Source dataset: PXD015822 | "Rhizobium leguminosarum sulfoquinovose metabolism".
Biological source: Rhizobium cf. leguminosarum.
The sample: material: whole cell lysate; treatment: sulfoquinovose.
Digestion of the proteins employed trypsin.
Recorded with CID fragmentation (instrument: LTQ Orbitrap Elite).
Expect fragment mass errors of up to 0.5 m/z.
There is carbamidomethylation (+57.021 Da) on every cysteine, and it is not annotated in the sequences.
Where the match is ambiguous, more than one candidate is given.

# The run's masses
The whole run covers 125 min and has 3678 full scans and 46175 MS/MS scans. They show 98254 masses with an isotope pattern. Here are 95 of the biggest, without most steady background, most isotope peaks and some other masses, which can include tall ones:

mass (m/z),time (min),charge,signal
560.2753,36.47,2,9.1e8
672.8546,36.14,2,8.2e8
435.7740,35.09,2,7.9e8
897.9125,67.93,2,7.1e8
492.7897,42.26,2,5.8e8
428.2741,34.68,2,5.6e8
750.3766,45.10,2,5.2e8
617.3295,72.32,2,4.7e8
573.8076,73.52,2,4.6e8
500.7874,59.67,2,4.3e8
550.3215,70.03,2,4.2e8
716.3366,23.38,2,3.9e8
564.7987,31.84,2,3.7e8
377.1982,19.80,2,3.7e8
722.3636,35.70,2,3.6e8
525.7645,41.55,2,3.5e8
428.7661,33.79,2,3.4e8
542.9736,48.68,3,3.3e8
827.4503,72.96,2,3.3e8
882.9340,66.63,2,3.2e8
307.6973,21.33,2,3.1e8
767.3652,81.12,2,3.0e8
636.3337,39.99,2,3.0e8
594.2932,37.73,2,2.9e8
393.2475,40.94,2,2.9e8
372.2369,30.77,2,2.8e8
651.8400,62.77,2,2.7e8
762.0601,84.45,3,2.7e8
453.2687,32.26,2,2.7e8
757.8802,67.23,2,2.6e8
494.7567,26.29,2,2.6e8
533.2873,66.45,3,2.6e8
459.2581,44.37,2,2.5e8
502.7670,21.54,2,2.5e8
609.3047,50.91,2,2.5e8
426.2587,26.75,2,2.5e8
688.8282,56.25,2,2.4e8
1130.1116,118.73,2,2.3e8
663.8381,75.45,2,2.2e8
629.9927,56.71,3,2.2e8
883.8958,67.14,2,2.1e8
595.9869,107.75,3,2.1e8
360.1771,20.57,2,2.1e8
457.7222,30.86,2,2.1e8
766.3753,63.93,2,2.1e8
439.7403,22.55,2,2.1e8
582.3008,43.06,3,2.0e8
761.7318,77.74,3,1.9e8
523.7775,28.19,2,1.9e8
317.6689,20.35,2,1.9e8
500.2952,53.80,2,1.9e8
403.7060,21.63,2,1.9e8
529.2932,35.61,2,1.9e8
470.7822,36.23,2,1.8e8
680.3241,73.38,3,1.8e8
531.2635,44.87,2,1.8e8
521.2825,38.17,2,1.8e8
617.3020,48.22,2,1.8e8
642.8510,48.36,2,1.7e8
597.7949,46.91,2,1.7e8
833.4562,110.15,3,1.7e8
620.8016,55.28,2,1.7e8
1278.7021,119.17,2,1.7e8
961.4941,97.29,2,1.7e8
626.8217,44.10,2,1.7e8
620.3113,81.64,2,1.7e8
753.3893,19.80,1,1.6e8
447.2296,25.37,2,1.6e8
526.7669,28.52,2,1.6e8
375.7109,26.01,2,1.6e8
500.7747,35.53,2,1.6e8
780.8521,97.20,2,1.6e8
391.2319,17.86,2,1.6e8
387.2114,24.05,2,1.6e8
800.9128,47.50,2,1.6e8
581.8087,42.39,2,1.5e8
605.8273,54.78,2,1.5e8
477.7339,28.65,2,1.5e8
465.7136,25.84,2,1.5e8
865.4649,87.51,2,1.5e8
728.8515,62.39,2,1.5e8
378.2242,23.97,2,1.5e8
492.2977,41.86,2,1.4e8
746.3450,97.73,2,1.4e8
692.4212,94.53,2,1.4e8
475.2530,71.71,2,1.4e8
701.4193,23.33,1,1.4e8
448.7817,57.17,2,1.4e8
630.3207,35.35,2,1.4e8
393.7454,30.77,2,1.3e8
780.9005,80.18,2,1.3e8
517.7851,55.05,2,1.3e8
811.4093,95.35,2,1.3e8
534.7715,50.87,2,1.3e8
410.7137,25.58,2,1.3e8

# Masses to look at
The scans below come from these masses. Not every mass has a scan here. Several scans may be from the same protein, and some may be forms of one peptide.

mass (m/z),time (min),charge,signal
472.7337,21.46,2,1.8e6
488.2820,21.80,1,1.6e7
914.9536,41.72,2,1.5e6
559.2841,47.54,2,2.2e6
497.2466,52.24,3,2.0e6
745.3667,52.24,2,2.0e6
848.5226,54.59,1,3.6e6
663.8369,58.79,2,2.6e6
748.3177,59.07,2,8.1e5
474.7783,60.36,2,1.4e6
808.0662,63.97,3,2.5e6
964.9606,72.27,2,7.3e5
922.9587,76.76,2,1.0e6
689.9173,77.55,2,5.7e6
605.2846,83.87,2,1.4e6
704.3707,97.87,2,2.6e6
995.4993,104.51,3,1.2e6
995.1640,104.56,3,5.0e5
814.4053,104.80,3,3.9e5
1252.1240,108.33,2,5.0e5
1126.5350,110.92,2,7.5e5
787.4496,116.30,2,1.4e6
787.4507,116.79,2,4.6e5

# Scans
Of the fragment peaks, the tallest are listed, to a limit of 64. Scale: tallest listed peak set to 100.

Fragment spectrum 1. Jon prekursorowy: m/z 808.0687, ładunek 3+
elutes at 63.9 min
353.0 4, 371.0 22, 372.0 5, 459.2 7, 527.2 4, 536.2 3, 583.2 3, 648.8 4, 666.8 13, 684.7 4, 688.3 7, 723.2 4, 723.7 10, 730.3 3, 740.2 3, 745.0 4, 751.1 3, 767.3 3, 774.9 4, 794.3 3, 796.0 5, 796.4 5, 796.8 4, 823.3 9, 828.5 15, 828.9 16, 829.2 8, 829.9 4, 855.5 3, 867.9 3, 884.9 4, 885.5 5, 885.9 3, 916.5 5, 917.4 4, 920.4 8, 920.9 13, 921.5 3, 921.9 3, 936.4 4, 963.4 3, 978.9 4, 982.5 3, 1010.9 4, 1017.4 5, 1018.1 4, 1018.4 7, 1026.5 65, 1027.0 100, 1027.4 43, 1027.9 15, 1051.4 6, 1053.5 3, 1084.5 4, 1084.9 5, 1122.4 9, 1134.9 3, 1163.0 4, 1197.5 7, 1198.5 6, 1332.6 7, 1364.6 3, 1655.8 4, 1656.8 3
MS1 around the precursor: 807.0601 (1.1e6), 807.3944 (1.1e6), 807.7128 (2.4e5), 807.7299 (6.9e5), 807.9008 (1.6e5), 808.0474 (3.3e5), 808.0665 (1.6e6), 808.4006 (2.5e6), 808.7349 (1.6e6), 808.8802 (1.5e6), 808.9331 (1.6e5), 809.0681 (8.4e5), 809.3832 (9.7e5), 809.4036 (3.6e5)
Top candidate: PGTDPDALPVYVGSHLDTQPTGGK
Est. probability: 0.99
From: Zn-dependent hydrolase (HLI17_26230, A0A7Y2R9K7, Rhizobium laguerreae)
Fragment assignments:
* 1027.0 = y20 2+
* 371.0 = b4
* 828.9 = y16 2+
* 920.9 = y18 2+
* 1122.4 = y11-H2O
* 459.2 = y5
* 688.3 = y7
* 1197.5 = y12
* 1198.5 = y12 isotope
* 916.5 = y9
* 372.0 = b4 isotope
* 648.8 = y13 2+
* 1655.8 = y16
* 884.9 = y17 2+
* 527.2 = y10 2+
* 353.0 = b4-H2O
* 1163.0 = y23 2+
* 917.4 = y9 isotope
* 982.5 = b19 2+
* 867.9 = b17 2+
* 1656.8 = y16 isotope
* 583.2 = b6
* 1053.5 = y10
* 767.3 = b8
* 963.4 = b10
* 730.3 = y14 2+

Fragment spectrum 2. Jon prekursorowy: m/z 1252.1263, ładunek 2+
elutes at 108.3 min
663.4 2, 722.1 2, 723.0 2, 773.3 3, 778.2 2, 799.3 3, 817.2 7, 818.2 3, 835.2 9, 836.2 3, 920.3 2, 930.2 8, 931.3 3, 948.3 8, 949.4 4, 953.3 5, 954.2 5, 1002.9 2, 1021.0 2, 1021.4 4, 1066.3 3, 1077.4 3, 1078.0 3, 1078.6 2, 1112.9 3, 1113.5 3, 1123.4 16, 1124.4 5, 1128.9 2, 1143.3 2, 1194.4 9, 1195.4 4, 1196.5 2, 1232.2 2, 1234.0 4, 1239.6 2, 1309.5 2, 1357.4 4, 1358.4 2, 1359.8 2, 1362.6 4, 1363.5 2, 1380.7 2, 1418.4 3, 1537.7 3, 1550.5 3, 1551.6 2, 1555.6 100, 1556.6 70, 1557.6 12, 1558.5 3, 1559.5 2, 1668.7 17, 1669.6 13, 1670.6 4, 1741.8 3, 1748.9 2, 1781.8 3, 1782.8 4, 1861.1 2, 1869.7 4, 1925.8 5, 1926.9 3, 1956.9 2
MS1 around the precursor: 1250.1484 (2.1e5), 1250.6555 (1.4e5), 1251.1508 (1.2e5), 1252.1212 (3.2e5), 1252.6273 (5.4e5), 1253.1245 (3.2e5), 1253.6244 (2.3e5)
Top candidate: unidentified

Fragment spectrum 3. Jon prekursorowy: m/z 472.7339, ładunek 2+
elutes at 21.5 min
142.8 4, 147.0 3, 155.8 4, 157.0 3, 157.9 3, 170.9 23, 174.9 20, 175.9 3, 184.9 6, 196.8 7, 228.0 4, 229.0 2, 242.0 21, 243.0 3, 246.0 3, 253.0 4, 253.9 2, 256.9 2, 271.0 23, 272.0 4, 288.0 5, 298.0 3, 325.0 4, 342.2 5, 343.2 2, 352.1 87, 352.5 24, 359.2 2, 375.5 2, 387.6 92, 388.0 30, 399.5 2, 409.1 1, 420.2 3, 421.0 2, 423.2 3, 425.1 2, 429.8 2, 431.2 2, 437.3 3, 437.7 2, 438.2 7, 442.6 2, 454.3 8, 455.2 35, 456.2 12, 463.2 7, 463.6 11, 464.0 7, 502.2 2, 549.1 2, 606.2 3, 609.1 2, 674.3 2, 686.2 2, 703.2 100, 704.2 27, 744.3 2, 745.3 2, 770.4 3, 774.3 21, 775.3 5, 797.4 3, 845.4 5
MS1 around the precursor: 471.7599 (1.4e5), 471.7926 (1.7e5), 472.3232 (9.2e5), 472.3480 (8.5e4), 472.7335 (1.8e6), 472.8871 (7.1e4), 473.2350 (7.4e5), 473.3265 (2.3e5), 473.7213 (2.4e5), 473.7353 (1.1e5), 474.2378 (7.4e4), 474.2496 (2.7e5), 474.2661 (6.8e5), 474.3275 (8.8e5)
Top candidate: VAAPGENMR
Est. probability: 0.99
From: Zn-dependent hydrolase (HLI17_26230, A0A7Y2R9K7, Rhizobium laguerreae)
Fragment assignments:
* 703.2 = y6
* 387.6 = y7 2+
* 352.1 = y6 2+
* 704.2 = y6 isotope
* 170.9 = b2
* 242.0 = b3
* 774.3 = y7
* 174.9 = y1
* 463.6 = p-H2O 2+
* 775.3 = y7 isotope
* 288.0 = y2-H2O
* 845.4 = y8
* 770.4 = b8
* 606.2 = y5
* 157.9 = y1-NH3
* 420.2 = y3
* 549.1 = y4

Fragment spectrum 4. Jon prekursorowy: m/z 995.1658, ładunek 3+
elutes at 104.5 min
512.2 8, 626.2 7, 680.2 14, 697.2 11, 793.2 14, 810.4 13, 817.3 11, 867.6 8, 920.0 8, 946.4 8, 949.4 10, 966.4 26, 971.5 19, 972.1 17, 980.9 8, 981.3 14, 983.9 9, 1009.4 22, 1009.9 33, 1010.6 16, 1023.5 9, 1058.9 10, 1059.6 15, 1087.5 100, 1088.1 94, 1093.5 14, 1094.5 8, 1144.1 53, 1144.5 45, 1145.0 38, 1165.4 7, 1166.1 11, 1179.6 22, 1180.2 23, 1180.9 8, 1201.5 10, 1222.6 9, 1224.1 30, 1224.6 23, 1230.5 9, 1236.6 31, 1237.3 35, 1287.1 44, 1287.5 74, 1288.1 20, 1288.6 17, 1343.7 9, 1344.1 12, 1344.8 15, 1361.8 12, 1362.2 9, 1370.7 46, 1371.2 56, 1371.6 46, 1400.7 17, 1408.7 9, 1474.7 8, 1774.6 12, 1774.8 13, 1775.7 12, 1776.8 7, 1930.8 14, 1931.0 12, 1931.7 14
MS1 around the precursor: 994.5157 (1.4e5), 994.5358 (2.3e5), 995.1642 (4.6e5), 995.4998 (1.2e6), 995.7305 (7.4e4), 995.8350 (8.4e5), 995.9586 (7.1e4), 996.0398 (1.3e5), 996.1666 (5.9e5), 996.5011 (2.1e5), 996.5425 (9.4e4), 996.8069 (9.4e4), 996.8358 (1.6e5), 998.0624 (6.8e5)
Top candidate: APEITNALGVGCSIEAIGHFEPITFDPK
Est. probability: 0.99
From: Zn-dependent hydrolase (HLI17_26230, A0A7Y2R9K7, Rhizobium laguerreae)
Fragment assignments:
* 1087.5 = y20 2+
* 1287.5 = y11
* 1371.2 = b26 2+
* 1144.1 = y21 2+
* 1287.1 = y24 2+
* 1009.9 = y18 2+
* 1236.6 = y23 2+
* 966.4 = b10
* 1179.6 = y22 2+
* 1400.7 = y12
* 981.3 = y17 2+
* 1093.5 = y9
* 680.2 = b7-NH3
* 810.4 = b8
* 1361.8 = b26-H2O 2+
* 1344.1 = y25 2+
* 817.3 = y7
* 697.2 = b7
* 1058.9 = y19 2+
* 949.4 = b10-NH3
* 1023.5 = b11
* 1230.5 = y10
* 946.4 = y8
* 512.2 = b5
* 867.6 = b9
* 1094.5 = y9 isotope
* 626.2 = b6
* 1165.4 = b12-H2O

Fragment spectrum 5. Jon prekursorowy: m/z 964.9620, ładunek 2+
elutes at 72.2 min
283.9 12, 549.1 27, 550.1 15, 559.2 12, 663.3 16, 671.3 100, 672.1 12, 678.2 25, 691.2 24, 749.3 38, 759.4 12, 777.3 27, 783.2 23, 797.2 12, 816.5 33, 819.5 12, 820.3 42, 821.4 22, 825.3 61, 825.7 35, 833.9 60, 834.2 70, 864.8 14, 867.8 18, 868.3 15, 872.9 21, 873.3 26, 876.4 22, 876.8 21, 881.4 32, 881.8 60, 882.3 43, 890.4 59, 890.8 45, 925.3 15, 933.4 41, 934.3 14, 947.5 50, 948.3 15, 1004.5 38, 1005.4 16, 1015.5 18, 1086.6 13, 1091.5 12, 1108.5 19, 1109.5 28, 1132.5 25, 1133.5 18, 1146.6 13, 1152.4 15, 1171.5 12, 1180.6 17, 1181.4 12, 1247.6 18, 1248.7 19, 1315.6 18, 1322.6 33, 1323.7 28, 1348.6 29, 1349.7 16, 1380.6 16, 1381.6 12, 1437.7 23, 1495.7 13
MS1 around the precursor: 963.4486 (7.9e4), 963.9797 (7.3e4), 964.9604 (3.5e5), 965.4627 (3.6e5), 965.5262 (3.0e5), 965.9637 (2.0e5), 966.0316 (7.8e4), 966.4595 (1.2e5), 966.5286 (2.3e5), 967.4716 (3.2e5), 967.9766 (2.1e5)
Top candidate: FSGAAFTDGAALAAEGPGYR
Est. probability: 0.99
From: Monooxygenase (HLI17_20620, A0A7Y2R7H1, Rhizobium laguerreae)
Fragment assignments:
* 820.3 = y8
* 933.4 = y9
* 1004.5 = y10
* 749.3 = y7
* 1348.6 = y14
* 1109.5 = b12
* 549.1 = y5
* 678.2 = y6
* 1132.5 = y12
* 1437.7 = b16
* 821.4 = y8 isotope
* 1247.6 = y13
* 1133.5 = y12 isotope
* 1180.6 = b13
* 1005.4 = y10 isotope
* 1380.6 = b15
* 1349.7 = y14 isotope
* 925.3 = b10
* 934.3 = y9 isotope
* 1495.7 = y15
* 797.2 = b8
* 1381.6 = b15 isotope
* 1181.4 = b13 isotope
* 819.5 = y17 2+

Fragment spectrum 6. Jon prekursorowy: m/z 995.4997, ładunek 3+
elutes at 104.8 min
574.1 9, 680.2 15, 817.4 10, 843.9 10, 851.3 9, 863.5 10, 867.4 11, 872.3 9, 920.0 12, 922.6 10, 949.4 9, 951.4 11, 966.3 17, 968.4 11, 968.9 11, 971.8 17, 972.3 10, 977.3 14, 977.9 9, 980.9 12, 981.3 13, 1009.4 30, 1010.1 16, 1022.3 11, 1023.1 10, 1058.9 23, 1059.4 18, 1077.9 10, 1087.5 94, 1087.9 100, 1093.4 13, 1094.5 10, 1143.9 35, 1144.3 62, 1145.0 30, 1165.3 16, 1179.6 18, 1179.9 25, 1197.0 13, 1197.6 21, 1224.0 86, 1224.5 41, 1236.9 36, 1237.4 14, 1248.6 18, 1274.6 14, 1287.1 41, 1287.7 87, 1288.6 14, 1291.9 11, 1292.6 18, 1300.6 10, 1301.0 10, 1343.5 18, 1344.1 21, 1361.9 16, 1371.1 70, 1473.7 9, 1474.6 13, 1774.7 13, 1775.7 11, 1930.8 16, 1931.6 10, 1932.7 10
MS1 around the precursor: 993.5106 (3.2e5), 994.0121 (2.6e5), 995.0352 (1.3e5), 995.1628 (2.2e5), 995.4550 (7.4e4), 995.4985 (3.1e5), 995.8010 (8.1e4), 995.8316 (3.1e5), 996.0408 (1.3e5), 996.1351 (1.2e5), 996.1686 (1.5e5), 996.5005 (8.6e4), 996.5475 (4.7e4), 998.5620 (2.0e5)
Top candidate: APEITNALGVGCSIEAIGHFEPITFDPK picked at isotope +1
Est. probability: 0.90
From: Zn-dependent hydrolase (HLI17_26230, A0A7Y2R9K7, Rhizobium laguerreae)
Fragment assignments:
* 1087.9 = y20 2+
* 1287.7 = y11
* 1371.1 = b26 2+
* 1144.3 = y21 2+
* 1287.1 = y24 2+
* 1236.9 = y23 2+
* 1009.4 = y18 2+
* 1179.9 = y22 2+
* 1058.9 = y19 2+
* 1344.1 = y25 2+
* 1288.6 = y11 isotope
* 1093.4 = y9
* 981.3 = y17 2+
* 867.4 = b9
* 1094.5 = y9 isotope
* 817.4 = y7

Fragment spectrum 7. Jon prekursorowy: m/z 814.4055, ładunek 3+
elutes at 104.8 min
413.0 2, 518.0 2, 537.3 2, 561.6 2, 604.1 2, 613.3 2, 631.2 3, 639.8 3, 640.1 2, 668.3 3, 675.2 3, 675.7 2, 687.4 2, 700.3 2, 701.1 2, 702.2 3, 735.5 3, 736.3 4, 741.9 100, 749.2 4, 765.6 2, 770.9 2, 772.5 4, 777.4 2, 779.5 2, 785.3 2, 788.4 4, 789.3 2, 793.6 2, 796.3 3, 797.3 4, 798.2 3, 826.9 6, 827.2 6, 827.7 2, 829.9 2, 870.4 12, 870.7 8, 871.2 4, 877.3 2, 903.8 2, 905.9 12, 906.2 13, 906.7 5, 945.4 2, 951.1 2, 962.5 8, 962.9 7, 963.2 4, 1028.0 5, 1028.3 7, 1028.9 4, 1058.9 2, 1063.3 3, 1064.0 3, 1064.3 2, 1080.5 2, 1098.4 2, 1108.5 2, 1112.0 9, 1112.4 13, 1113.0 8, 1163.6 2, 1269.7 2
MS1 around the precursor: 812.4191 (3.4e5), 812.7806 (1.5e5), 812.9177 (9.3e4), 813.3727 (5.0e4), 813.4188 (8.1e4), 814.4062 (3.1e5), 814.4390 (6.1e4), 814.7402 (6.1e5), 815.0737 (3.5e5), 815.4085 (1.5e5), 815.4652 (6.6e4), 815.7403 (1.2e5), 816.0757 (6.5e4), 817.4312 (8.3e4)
Top candidate: FAPAMLASGVFAGVHSLDFAYNR
Est. probability: 0.99
From: Zn-dependent hydrolase (HLI17_26230, A0A7Y2R9K7, Rhizobium laguerreae)
Fragment assignments:
* 741.9 = y21 3+
* 906.2 = y17 2+
* 1112.4 = y21 2+
* 870.4 = y16 2+
* 962.5 = y18 2+
* 826.9 = y15 2+
* 1028.0 = y19 2+
* 639.8 = y11 2+
* 675.2 = y12 2+
* 1163.6 = b12
* 945.4 = b10

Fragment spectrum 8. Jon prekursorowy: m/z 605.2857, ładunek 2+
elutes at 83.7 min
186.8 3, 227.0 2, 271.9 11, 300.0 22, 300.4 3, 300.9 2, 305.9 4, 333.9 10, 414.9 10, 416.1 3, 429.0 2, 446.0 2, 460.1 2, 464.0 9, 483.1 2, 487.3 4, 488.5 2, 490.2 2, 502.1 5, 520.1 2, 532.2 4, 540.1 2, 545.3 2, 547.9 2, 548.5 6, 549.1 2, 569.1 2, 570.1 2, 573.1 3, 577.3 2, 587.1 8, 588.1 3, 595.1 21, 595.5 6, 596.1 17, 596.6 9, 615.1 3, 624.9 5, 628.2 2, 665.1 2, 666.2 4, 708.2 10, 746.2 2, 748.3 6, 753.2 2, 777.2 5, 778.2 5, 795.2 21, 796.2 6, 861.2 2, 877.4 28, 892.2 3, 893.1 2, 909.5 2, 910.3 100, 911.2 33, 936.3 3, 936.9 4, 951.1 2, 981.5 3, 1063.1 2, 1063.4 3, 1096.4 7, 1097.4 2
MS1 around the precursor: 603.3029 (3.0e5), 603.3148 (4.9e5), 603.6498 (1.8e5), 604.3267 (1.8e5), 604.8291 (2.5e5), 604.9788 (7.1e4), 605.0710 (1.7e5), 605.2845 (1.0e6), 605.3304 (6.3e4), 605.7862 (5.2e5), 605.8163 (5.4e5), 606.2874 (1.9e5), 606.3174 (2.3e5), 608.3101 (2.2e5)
Top candidate: LWDSLMDMAK
Est. probability: 0.99
From: Zn-dependent hydrolase (HLI17_26230, A0A7Y2R9K7, Rhizobium laguerreae)
Fragment assignments:
* 910.3 = y8
* 911.2 = y8 isotope
* 300.0 = b2
* 795.2 = y7
* 595.1 = y5
* 271.9 = a2
* 414.9 = b3
* 708.2 = y6
* 464.0 = y4
* 1096.4 = y9
* 796.2 = y7 isotope
* 778.2 = y7-NH3
* 777.2 = y7-H2O
* 502.1 = b4
* 615.1 = b5
* 416.1 = b3 isotope
* 1063.4 = b9
* 892.2 = y8-H2O
* 861.2 = b7
* 746.2 = b6
* 1097.4 = y9 isotope
* 446.0 = y4-H2O

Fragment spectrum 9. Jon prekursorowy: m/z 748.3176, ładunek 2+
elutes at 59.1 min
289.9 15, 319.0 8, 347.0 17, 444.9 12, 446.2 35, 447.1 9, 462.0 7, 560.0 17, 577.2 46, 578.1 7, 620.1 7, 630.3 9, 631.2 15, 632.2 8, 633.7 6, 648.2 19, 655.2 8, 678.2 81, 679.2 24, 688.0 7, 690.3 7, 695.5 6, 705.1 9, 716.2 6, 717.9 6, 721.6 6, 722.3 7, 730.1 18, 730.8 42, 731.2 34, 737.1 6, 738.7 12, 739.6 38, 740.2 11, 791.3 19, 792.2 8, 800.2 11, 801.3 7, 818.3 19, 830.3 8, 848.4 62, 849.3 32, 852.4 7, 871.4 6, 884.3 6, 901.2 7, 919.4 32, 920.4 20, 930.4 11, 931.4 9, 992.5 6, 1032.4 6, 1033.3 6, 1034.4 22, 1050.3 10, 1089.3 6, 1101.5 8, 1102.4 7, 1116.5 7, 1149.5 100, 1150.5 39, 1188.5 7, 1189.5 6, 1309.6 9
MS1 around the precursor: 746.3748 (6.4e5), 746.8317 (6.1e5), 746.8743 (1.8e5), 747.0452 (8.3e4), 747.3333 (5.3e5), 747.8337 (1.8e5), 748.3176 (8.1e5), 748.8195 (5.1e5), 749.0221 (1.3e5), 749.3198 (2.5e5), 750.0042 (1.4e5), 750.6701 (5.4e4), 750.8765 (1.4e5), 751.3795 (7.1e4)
Top candidate: WCDDAGLTMGVDR
Est. probability: 0.99
From: Zn-dependent hydrolase (HLI17_26230, A0A7Y2R9K7, Rhizobium laguerreae)
Fragment assignments:
* 1149.5 = y11
* 678.2 = y6
* 848.4 = y8
* 577.2 = y5
* 1150.5 = y11 isotope
* 739.6 = p-H2O 2+
* 446.2 = y4
* 919.4 = y9
* 849.3 = y8 isotope
* 679.2 = y6 isotope
* 1034.4 = y10
* 920.4 = y9 isotope
* 648.2 = b5
* 818.3 = b7
* 791.3 = y7
* 347.0 = b2
* 560.0 = b4-NH3 or y5-NH3
* 289.9 = y2
* 800.2 = b7-H2O
* 1050.3 = b9
* 1309.6 = y12
* 447.1 = y4 isotope
* 630.3 = b5-H2O
* 705.1 = b6
* 830.3 = y8-H2O
* 319.0 = a2
* 792.2 = y7 isotope
* 655.2 = y12 2+
* 901.2 = b8-H2O
* 620.1 = a5
* 462.0 = b3
* 578.1 = y5 isotope
* 1188.5 = b11-H2O
* 1089.3 = b10-H2O
* 1033.3 = b9-NH3
* 1189.5 = b11-H2O isotope
* 1032.4 = b9-H2O

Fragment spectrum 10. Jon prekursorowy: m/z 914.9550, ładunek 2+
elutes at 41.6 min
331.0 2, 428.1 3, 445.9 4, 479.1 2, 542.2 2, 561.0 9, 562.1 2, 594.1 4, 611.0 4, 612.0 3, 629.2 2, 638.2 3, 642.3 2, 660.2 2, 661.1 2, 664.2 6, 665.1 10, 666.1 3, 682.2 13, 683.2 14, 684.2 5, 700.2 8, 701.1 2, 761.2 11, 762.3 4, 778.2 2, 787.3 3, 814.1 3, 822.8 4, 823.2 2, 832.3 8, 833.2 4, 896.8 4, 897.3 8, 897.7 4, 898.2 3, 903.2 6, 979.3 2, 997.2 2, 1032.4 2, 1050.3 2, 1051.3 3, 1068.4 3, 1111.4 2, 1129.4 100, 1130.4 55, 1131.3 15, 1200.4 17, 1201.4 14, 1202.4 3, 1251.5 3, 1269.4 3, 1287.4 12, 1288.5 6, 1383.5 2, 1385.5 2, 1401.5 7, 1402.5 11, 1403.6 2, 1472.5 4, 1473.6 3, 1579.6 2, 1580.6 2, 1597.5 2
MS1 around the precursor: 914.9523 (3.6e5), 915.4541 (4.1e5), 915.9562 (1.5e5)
Top candidate: LAATANSAPEAATVDDVGR
Est. probability: 0.99
From: Altronate dehydratase (ELI03_00745, A0A444PKA0, Rhizobium leguminosarum)
Fragment assignments:
* 1129.4 = y11
* 1130.4 = y11 isotope
* 1200.4 = y12
* 683.2 = b8-NH3
* 1201.4 = y12 isotope
* 682.2 = b8-H2O
* 1287.4 = y13
* 761.2 = y7
* 561.0 = y5
* 832.3 = y8
* 700.2 = b8
* 1401.5 = y14
* 1288.5 = y13 isotope
* 903.2 = y9
* 684.2 = b8-NH3 isotope
* 611.0 = b7-H2O
* 762.3 = y7 isotope
* 833.2 = y8 isotope
* 1472.5 = y15
* 822.8 = y17 2+
* 445.9 = y4
* 1269.4 = y13-H2O
* 1251.5 = b14-NH3
* 1473.6 = y15 isotope
* 787.3 = y16 2+
* 1051.3 = b12-NH3
* 1068.4 = b12
* 1111.4 = y11-H2O
* 1032.4 = y10
* 562.1 = y5 isotope
* 542.2 = b6
* 331.0 = y3
* 629.2 = b7
* 660.2 = y6
* 1579.6 = b17-H2O
* 979.3 = b11-H2O
* 1050.3 = b12-H2O
* 997.2 = b11
* 1597.5 = b17

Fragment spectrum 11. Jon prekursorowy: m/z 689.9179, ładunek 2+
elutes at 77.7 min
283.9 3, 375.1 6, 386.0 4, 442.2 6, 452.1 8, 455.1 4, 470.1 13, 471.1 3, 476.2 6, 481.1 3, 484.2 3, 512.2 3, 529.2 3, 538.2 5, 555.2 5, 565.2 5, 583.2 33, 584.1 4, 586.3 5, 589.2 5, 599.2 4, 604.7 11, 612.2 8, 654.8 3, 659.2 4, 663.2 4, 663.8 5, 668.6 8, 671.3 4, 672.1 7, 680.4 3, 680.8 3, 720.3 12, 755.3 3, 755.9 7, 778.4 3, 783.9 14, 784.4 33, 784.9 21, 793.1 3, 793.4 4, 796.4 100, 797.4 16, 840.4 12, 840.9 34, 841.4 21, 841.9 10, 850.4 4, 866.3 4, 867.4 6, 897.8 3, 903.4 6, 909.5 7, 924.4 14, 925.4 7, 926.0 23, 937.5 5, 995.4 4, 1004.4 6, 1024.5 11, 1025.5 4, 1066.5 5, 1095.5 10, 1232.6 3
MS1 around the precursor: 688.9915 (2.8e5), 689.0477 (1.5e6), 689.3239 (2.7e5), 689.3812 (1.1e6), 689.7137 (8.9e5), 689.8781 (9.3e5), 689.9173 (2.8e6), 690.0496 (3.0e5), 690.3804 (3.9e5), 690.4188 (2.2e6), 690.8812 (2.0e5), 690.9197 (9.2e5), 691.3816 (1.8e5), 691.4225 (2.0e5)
Top candidate: VAIADIPLGSPVVK
Est. probability: 0.99
From: Altronate dehydratase (ELI03_00745, A0A444PKA0, Rhizobium leguminosarum)
Fragment assignments:
* 796.4 = y8
* 583.2 = b6
* 797.4 = y8 isotope
* 470.1 = b5
* 1024.5 = y10
* 604.7 = y12 2+
* 1095.5 = y11
* 452.1 = b5-H2O
* 586.3 = y6
* 555.2 = a6
* 937.5 = b10
* 565.2 = b6-H2O
* 793.4 = b8
* 584.1 = b6 isotope
* 1025.5 = y10 isotope
* 850.4 = b9
* 1232.6 = b13
* 529.2 = y5
* 680.4 = b7
* 680.8 = p-H2O 2+
* 778.4 = y8-H2O
* 471.1 = b5 isotope
* 512.2 = y5-NH3

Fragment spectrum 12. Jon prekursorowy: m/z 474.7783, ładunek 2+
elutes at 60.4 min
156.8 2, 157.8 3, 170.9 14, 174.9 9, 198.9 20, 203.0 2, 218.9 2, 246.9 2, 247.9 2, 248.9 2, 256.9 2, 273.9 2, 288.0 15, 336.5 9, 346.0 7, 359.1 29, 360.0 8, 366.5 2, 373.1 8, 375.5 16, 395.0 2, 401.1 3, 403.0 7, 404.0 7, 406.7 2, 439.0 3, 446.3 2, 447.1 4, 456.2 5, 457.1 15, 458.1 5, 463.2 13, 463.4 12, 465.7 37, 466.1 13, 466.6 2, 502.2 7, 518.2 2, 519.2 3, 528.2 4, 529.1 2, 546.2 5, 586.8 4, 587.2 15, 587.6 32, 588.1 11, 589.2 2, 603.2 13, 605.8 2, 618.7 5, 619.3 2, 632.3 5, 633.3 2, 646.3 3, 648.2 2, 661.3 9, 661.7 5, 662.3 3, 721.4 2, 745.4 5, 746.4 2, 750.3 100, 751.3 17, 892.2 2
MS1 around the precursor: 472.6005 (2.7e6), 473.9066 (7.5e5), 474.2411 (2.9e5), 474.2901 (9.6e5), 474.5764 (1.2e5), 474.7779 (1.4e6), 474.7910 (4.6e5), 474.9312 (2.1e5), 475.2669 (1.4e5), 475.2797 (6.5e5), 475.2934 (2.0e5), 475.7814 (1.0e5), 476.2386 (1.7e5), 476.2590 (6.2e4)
Top candidate: VVFTVDIR
Est. probability: 0.99
From: Zn-dependent hydrolase (HLI17_26230, A0A7Y2R9K7, Rhizobium laguerreae)
Fragment assignments:
* 750.3 = y6
* 465.7 = p-H2O 2+
* 198.9 = b2
* 751.3 = y6 isotope
* 375.5 = y6 2+
* 288.0 = y2
* 170.9 = a2
* 603.2 = y5
* 174.9 = y1
* 661.3 = b6
* 403.0 = y3
* 502.2 = y4
* 346.0 = b3
* 546.2 = b5
* 447.1 = b4
* 528.2 = b5-H2O
* 157.8 = y1-NH3

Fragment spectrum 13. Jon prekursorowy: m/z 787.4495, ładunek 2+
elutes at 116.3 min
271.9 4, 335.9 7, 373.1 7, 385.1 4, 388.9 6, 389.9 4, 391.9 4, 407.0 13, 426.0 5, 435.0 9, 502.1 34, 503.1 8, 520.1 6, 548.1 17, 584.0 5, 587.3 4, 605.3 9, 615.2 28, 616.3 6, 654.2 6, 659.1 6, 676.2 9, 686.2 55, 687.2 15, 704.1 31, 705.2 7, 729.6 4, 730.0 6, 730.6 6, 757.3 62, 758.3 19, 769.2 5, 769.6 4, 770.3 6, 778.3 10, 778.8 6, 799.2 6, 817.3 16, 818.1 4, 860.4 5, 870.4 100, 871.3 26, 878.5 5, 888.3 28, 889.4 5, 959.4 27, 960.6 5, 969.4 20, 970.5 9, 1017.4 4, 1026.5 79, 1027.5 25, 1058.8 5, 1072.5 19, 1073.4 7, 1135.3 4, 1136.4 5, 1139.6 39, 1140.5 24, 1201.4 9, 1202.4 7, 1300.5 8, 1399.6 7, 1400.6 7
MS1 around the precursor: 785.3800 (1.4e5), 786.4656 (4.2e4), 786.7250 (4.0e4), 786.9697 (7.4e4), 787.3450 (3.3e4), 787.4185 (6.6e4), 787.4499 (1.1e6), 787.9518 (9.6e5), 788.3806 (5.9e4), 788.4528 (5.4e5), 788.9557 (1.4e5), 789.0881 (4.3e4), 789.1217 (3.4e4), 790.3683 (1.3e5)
Top candidate: YDGVLGVLAALEVVR
Est. probability: 0.65
Could also be: YDGVLGVLAAIEVVR - 0.30
Mass alone cannot separate the I and L versions.
From: Zn-dependent hydrolase (HLI17_26230, A0A7Y2R9K7, Rhizobium laguerreae)
Fragment assignments for the first candidate:
* 870.4 = y8
* 1026.5 = y10
* 757.3 = y7
* 686.2 = y6
* 1139.6 = y11
* 502.1 = y4
* 704.1 = b7
* 615.2 = y5
* 888.3 = b9
* 959.4 = b10
* 871.3 = y8 isotope
* 1027.5 = y10 isotope
* 1140.5 = y11 isotope
* 969.4 = y9
* 1072.5 = b11
* 758.3 = y7 isotope
* 548.1 = b5
* 817.3 = b8
* 687.2 = y6 isotope
* 407.0 = a4
* 778.3 = p-H2O 2+
* 676.2 = a7
* 1201.4 = b12
* 435.0 = b4
* 970.5 = y9 isotope
* 605.3 = b6
* 503.1 = y4 isotope
* 1300.5 = b13
* 335.9 = b3
* 373.1 = y3
* 1202.4 = b12 isotope
* 1400.6 = b14 isotope
* 705.2 = b7 isotope
* 1073.4 = b11 isotope
* 1399.6 = b14
* 799.2 = b8-H2O
* 616.3 = y5 isotope
* 520.1 = a5
* 889.4 = b9 isotope
* 860.4 = a9

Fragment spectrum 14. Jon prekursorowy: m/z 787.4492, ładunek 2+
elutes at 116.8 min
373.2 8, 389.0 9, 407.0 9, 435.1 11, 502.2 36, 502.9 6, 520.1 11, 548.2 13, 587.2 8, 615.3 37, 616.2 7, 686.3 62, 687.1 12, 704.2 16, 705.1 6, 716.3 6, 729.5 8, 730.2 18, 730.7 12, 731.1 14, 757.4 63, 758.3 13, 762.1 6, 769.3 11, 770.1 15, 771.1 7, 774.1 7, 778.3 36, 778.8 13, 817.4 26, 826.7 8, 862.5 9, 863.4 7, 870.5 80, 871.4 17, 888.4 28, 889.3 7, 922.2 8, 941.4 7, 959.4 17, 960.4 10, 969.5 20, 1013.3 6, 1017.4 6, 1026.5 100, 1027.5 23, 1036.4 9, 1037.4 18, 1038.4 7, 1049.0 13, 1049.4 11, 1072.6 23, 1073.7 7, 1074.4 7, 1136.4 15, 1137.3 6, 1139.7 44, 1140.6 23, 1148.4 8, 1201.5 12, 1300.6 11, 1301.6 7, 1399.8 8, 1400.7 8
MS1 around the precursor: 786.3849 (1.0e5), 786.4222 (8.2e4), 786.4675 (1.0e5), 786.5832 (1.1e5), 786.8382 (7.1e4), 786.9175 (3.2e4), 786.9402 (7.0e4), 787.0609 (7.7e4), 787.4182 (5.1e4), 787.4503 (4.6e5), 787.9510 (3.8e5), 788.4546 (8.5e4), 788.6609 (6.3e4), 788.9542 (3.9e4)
Top candidate: YDGVLGVLAALEVVR
Est. probability: 0.65
Could also be: YDGVLGVLAAIEVVR - 0.30
Mass alone cannot separate the I and L versions.
From: Zn-dependent hydrolase (HLI17_26230, A0A7Y2R9K7, Rhizobium laguerreae)
Fragment assignments for the first candidate:
* 1026.5 = y10
* 870.5 = y8
* 757.4 = y7
* 686.3 = y6
* 1139.7 = y11
* 615.3 = y5
* 502.2 = y4
* 778.3 = p-H2O 2+
* 888.4 = b9
* 817.4 = b8
* 1027.5 = y10 isotope
* 1140.6 = y11 isotope
* 1072.6 = b11
* 969.5 = y9
* 871.4 = y8 isotope
* 959.4 = b10
* 704.2 = b7
* 548.2 = b5
* 758.3 = y7 isotope
* 1201.5 = b12
* 520.1 = a5
* 435.1 = b4
* 1300.6 = b13
* 960.4 = b10 isotope
* 407.0 = a4
* 373.2 = y3
* 1399.8 = b14
* 587.2 = b6-H2O
* 1400.7 = b14 isotope
* 616.2 = y5 isotope
* 1301.6 = b13 isotope
* 1073.7 = b11 isotope
* 941.4 = b10-H2O
* 889.3 = b9 isotope
* 705.1 = b7 isotope

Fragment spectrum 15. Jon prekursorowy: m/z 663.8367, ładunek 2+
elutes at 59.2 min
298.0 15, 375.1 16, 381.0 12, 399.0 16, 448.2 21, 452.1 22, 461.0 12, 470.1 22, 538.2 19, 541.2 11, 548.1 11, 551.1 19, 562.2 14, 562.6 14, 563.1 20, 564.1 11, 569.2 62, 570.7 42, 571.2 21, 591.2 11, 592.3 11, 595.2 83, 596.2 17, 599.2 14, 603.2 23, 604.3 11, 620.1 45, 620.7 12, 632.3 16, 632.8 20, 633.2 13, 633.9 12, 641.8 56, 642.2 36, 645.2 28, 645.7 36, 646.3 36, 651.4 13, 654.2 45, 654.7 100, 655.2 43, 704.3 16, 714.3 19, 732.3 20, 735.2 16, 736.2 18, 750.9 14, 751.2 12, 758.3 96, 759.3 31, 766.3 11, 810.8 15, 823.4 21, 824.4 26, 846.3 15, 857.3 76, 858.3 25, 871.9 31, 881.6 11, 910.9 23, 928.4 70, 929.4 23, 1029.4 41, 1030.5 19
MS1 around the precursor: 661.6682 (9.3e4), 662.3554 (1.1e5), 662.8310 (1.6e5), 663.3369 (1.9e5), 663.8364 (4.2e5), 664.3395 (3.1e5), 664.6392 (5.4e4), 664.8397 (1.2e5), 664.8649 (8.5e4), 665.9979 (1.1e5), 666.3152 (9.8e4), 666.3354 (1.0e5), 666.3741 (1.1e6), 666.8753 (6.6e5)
Top candidate: SPLTAVYGYAER
Est. probability: 0.99
From: Altronate dehydratase (ELI03_00745, A0A444PKA0, Rhizobium leguminosarum)
Fragment assignments:
* 654.7 = p-H2O 2+
* 758.3 = y6
* 595.2 = y5
* 857.3 = y7
* 928.4 = y8
* 569.2 = b6
* 620.1 = y11 2+
* 1029.4 = y9
* 759.3 = y6 isotope
* 858.3 = y7 isotope
* 929.4 = y8 isotope
* 452.1 = b5-H2O
* 470.1 = b5
* 732.3 = b7
* 1030.5 = y9 isotope
* 714.3 = b7-H2O
* 538.2 = y4
* 596.2 = y5 isotope
* 375.1 = y3
* 399.0 = b4
* 298.0 = b3

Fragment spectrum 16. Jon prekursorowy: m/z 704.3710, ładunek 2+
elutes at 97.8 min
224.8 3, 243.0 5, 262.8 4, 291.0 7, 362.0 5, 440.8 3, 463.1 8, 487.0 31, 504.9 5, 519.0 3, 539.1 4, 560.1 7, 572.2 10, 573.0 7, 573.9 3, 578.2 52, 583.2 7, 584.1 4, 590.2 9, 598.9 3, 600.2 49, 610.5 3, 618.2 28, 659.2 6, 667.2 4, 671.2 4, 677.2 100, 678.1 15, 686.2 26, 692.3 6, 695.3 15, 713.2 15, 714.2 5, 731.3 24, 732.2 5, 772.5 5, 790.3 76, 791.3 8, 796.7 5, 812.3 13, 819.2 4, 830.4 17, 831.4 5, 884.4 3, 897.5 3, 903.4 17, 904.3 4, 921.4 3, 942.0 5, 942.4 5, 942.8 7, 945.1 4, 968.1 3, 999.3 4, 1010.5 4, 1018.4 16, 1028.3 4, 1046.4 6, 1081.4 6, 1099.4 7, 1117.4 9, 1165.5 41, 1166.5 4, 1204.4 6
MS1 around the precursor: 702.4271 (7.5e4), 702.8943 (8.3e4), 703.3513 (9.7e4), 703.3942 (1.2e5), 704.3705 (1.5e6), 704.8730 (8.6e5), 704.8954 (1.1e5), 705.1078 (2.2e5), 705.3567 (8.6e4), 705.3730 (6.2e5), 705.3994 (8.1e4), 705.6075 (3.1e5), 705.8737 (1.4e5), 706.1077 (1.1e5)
Top candidate: EIFDLIVDTASGK
Est. probability: 0.99
From: Altronate dehydratase (ELI03_00745, A0A444PKA0, Rhizobium leguminosarum)
Fragment assignments:
* 677.2 = y7
* 790.3 = y8
* 578.2 = y6
* 600.2 = b5-H2O
* 1165.5 = y11
* 487.0 = b4-H2O
* 618.2 = b5
* 731.3 = b6
* 903.4 = y9
* 830.4 = b7
* 1018.4 = y10
* 695.3 = p-H2O 2+
* 713.2 = b6-H2O
* 678.1 = y7 isotope
* 812.3 = b7-H2O
* 590.2 = a5
* 1117.4 = b10
* 463.1 = y5
* 791.3 = y8 isotope
* 583.2 = y11 2+
* 291.0 = y3
* 1099.4 = b10-H2O
* 560.1 = y6-H2O
* 1204.4 = b11
* 1046.4 = b9
* 659.2 = y7-H2O
* 831.4 = b7 isotope
* 732.2 = b6 isotope
* 714.2 = b6-H2O isotope
* 243.0 = b2
* 1028.3 = b9-H2O
* 904.3 = y9 isotope
* 1166.5 = y11 isotope

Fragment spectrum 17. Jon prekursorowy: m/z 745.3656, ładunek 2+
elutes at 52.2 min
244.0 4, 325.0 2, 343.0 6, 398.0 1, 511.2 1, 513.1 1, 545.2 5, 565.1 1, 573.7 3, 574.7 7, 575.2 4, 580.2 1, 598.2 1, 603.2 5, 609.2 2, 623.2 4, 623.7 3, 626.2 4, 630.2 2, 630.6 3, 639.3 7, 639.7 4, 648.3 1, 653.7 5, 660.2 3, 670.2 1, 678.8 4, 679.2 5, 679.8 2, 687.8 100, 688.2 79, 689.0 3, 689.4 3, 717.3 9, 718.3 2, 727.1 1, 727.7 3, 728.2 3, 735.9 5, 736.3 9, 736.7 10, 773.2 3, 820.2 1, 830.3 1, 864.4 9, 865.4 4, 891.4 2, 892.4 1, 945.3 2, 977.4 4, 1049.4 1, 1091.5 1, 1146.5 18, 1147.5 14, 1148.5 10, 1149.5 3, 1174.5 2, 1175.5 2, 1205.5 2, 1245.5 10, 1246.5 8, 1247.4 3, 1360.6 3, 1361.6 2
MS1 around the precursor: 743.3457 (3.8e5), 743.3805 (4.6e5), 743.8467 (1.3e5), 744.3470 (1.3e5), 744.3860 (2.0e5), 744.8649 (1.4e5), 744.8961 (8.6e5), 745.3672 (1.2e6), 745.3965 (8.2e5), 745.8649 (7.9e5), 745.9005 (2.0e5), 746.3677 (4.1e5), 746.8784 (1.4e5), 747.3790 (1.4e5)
Top candidate: DPEGNLFGDELKR
Est. probability: 0.99
From: Zn-dependent hydrolase (HLI17_26230, A0A7Y2R9K7, Rhizobium laguerreae)
Fragment assignments:
* 687.8 = y12 2+
* 1148.5 = y10
* 864.4 = y7
* 717.3 = y6
* 736.3 = p-H2O 2+
* 639.3 = y11 2+
* 574.7 = y10 2+
* 545.2 = y4
* 678.8 = y12-H2O 2+
* 626.2 = b6
* 865.4 = y7 isotope
* 977.4 = y8
* 1149.5 = y10 isotope
* 773.2 = b7
* 660.2 = y5
* 945.3 = b9
* 718.3 = y6 isotope
* 513.1 = b5
* 830.3 = b8

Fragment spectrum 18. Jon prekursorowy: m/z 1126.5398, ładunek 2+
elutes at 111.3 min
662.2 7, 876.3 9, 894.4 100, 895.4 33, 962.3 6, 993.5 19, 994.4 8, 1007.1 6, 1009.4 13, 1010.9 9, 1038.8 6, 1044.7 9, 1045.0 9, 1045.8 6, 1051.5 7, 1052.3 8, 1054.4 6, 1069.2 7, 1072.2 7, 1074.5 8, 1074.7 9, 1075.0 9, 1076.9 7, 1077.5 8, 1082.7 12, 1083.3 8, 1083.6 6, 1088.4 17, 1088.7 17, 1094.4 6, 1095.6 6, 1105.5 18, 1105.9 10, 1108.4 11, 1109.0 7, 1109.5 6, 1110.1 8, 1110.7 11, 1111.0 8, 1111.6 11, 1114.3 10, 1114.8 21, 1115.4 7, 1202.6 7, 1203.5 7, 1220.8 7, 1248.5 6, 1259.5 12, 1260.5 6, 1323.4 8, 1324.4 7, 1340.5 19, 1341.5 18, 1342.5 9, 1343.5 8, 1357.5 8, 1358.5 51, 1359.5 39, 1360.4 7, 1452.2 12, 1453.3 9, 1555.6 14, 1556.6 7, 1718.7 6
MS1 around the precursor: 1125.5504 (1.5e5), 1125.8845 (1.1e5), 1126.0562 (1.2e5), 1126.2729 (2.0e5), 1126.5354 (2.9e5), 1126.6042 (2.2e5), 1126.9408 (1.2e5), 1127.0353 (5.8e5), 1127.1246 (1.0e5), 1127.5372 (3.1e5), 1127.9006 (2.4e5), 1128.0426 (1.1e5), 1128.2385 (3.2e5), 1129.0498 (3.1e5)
Top candidate: SELFGYGDNEFVPWHLGATL
Est. probability: 0.40
Could also be: SEIFGYGDNEFVPWHLGATL - 0.40
Mass alone cannot separate the I and L versions.
From: Altronate dehydratase (ELI03_00745, A0A444PKA0, Rhizobium leguminosarum), if the peptide is right
Fragment assignments for the first candidate:
* 894.4 = y8
* 1358.5 = b12
* 1359.5 = b12 isotope
* 895.4 = y8 isotope
* 993.5 = y9
* 1340.5 = b12-H2O
* 1555.6 = y14
* 1009.4 = y18-H2O 2+
* 1259.5 = b11
* 876.3 = y8-H2O
* 994.4 = y9 isotope
* 1556.6 = y14 isotope
* 1094.4 = b10-H2O
* 1260.5 = b11 isotope
* 1718.7 = y15

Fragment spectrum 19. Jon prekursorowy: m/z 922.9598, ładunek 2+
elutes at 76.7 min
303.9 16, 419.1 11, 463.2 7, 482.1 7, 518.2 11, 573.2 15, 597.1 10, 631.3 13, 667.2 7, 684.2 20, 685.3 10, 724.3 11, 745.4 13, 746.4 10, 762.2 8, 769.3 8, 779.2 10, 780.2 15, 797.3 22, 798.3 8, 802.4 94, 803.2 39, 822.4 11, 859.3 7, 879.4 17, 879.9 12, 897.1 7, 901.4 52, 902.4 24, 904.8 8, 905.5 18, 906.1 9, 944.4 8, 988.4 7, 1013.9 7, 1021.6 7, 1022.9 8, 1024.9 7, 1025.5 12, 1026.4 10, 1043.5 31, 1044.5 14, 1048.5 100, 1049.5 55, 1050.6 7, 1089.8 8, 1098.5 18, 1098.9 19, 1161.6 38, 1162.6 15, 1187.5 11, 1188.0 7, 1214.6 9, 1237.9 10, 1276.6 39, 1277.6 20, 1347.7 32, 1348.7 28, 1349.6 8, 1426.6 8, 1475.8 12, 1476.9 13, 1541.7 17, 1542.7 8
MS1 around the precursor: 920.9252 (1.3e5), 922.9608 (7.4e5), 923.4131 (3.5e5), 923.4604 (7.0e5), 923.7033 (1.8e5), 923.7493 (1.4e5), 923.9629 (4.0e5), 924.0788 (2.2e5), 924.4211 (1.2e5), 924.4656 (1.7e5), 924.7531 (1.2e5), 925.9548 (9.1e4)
Top candidate: SPGQQADIFVGNLVDER
Est. probability: 0.99
From: DUF4440 domain-containing protein (GR204_25210, A0A6P0BBJ0, Rhizobium leguminosarum)
Fragment assignments:
* 1048.5 = y9
* 802.4 = y7
* 1049.5 = y9 isotope
* 901.4 = y8
* 803.2 = y7 isotope
* 1276.6 = y11
* 1161.6 = y10
* 1347.7 = y12
* 1043.5 = b10
* 1348.7 = y12 isotope
* 902.4 = y8 isotope
* 797.3 = b8
* 1277.6 = y11 isotope
* 684.2 = b7
* 1541.7 = b15
* 879.4 = y16 2+
* 1162.6 = y10 isotope
* 1044.5 = b10 isotope
* 745.4 = y6
* 1476.9 = y13 isotope
* 631.3 = y5
* 1025.5 = b10-H2O
* 1475.8 = y13
* 419.1 = y3
* 518.2 = y4
* 685.3 = b7 isotope
* 1026.4 = b10-H2O isotope
* 1214.6 = b12
* 944.4 = b9
* 1542.7 = b15 isotope
* 1426.6 = b14
* 769.3 = a8
* 798.3 = b8 isotope
* 667.2 = b7-NH3

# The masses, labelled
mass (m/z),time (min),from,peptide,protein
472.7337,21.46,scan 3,VAAPGENMR,Zn-dependent hydrolase (A0A7Y2R9K7)
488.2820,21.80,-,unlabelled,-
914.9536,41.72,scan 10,LAATANSAPEAATVDDVGR,Altronate dehydratase (A0A444PKA0)
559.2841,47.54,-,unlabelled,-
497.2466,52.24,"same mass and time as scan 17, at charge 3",DPEGNLFGDELKR,Zn-dependent hydrolase (A0A7Y2R9K7)
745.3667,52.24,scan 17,DPEGNLFGDELKR,Zn-dependent hydrolase (A0A7Y2R9K7)
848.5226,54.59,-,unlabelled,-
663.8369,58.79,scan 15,SPLTAVYGYAER,Altronate dehydratase (A0A444PKA0)
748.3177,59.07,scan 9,WCDDAGLTMGVDR,Zn-dependent hydrolase (A0A7Y2R9K7)
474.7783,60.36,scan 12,VVFTVDIR,Zn-dependent hydrolase (A0A7Y2R9K7)
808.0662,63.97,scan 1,PGTDPDALPVYVGSHLDTQPTGGK,Zn-dependent hydrolase (A0A7Y2R9K7)
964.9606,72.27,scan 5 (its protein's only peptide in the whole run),FSGAAFTDGAALAAEGPGYR,Monooxygenase (A0A7Y2R7H1) (rests on one peptide)
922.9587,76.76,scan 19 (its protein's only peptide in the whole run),SPGQQADIFVGNLVDER,DUF4440 domain-containing protein (A0A6P0BBJ0) (rests on one peptide)
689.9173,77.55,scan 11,VAIADIPLGSPVVK,Altronate dehydratase (A0A444PKA0)
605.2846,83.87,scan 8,LWDSLMDMAK,Zn-dependent hydrolase (A0A7Y2R9K7)
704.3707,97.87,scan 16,EIFDLIVDTASGK,Altronate dehydratase (A0A444PKA0)
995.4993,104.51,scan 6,APEITNALGVGCSIEAIGHFEPITFDPK picked at isotope +1,Zn-dependent hydrolase (A0A7Y2R9K7)
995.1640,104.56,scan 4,APEITNALGVGCSIEAIGHFEPITFDPK,Zn-dependent hydrolase (A0A7Y2R9K7)
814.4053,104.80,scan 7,FAPAMLASGVFAGVHSLDFAYNR,Zn-dependent hydrolase (A0A7Y2R9K7)
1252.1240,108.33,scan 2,unlabelled,-
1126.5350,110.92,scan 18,SELFGYGDNEFVPWHLGATL (only a guess),"Altronate dehydratase (A0A444PKA0), if the peptide is right"
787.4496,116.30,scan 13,YDGVLGVLAALEVVR (I or L uncertain),Zn-dependent hydrolase (A0A7Y2R9K7)
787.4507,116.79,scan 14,YDGVLGVLAALEVVR (I or L uncertain),Zn-dependent hydrolase (A0A7Y2R9K7)

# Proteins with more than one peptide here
- Scans 1, 3, 4, 6, 7, 8, 9, 12, 13, 14 and 17: 9 peptides of Zn-dependent hydrolase (HLI17_26230, A0A7Y2R9K7, Rhizobium laguerreae). These scans cover residues 2-10, 16-25, 53-65, 74-112, 138-160, 162-174, 286-293 and 311-338 of its 417 residues.
- Scans 10, 11, 15 and 16: 4 peptides of Altronate dehydratase (ELI03_00745, A0A444PKA0, Rhizobium leguminosarum). These scans cover residues 43-56, 86-104, 370-381 and 465-477 of its 500 residues. Scan 18 may belong here too.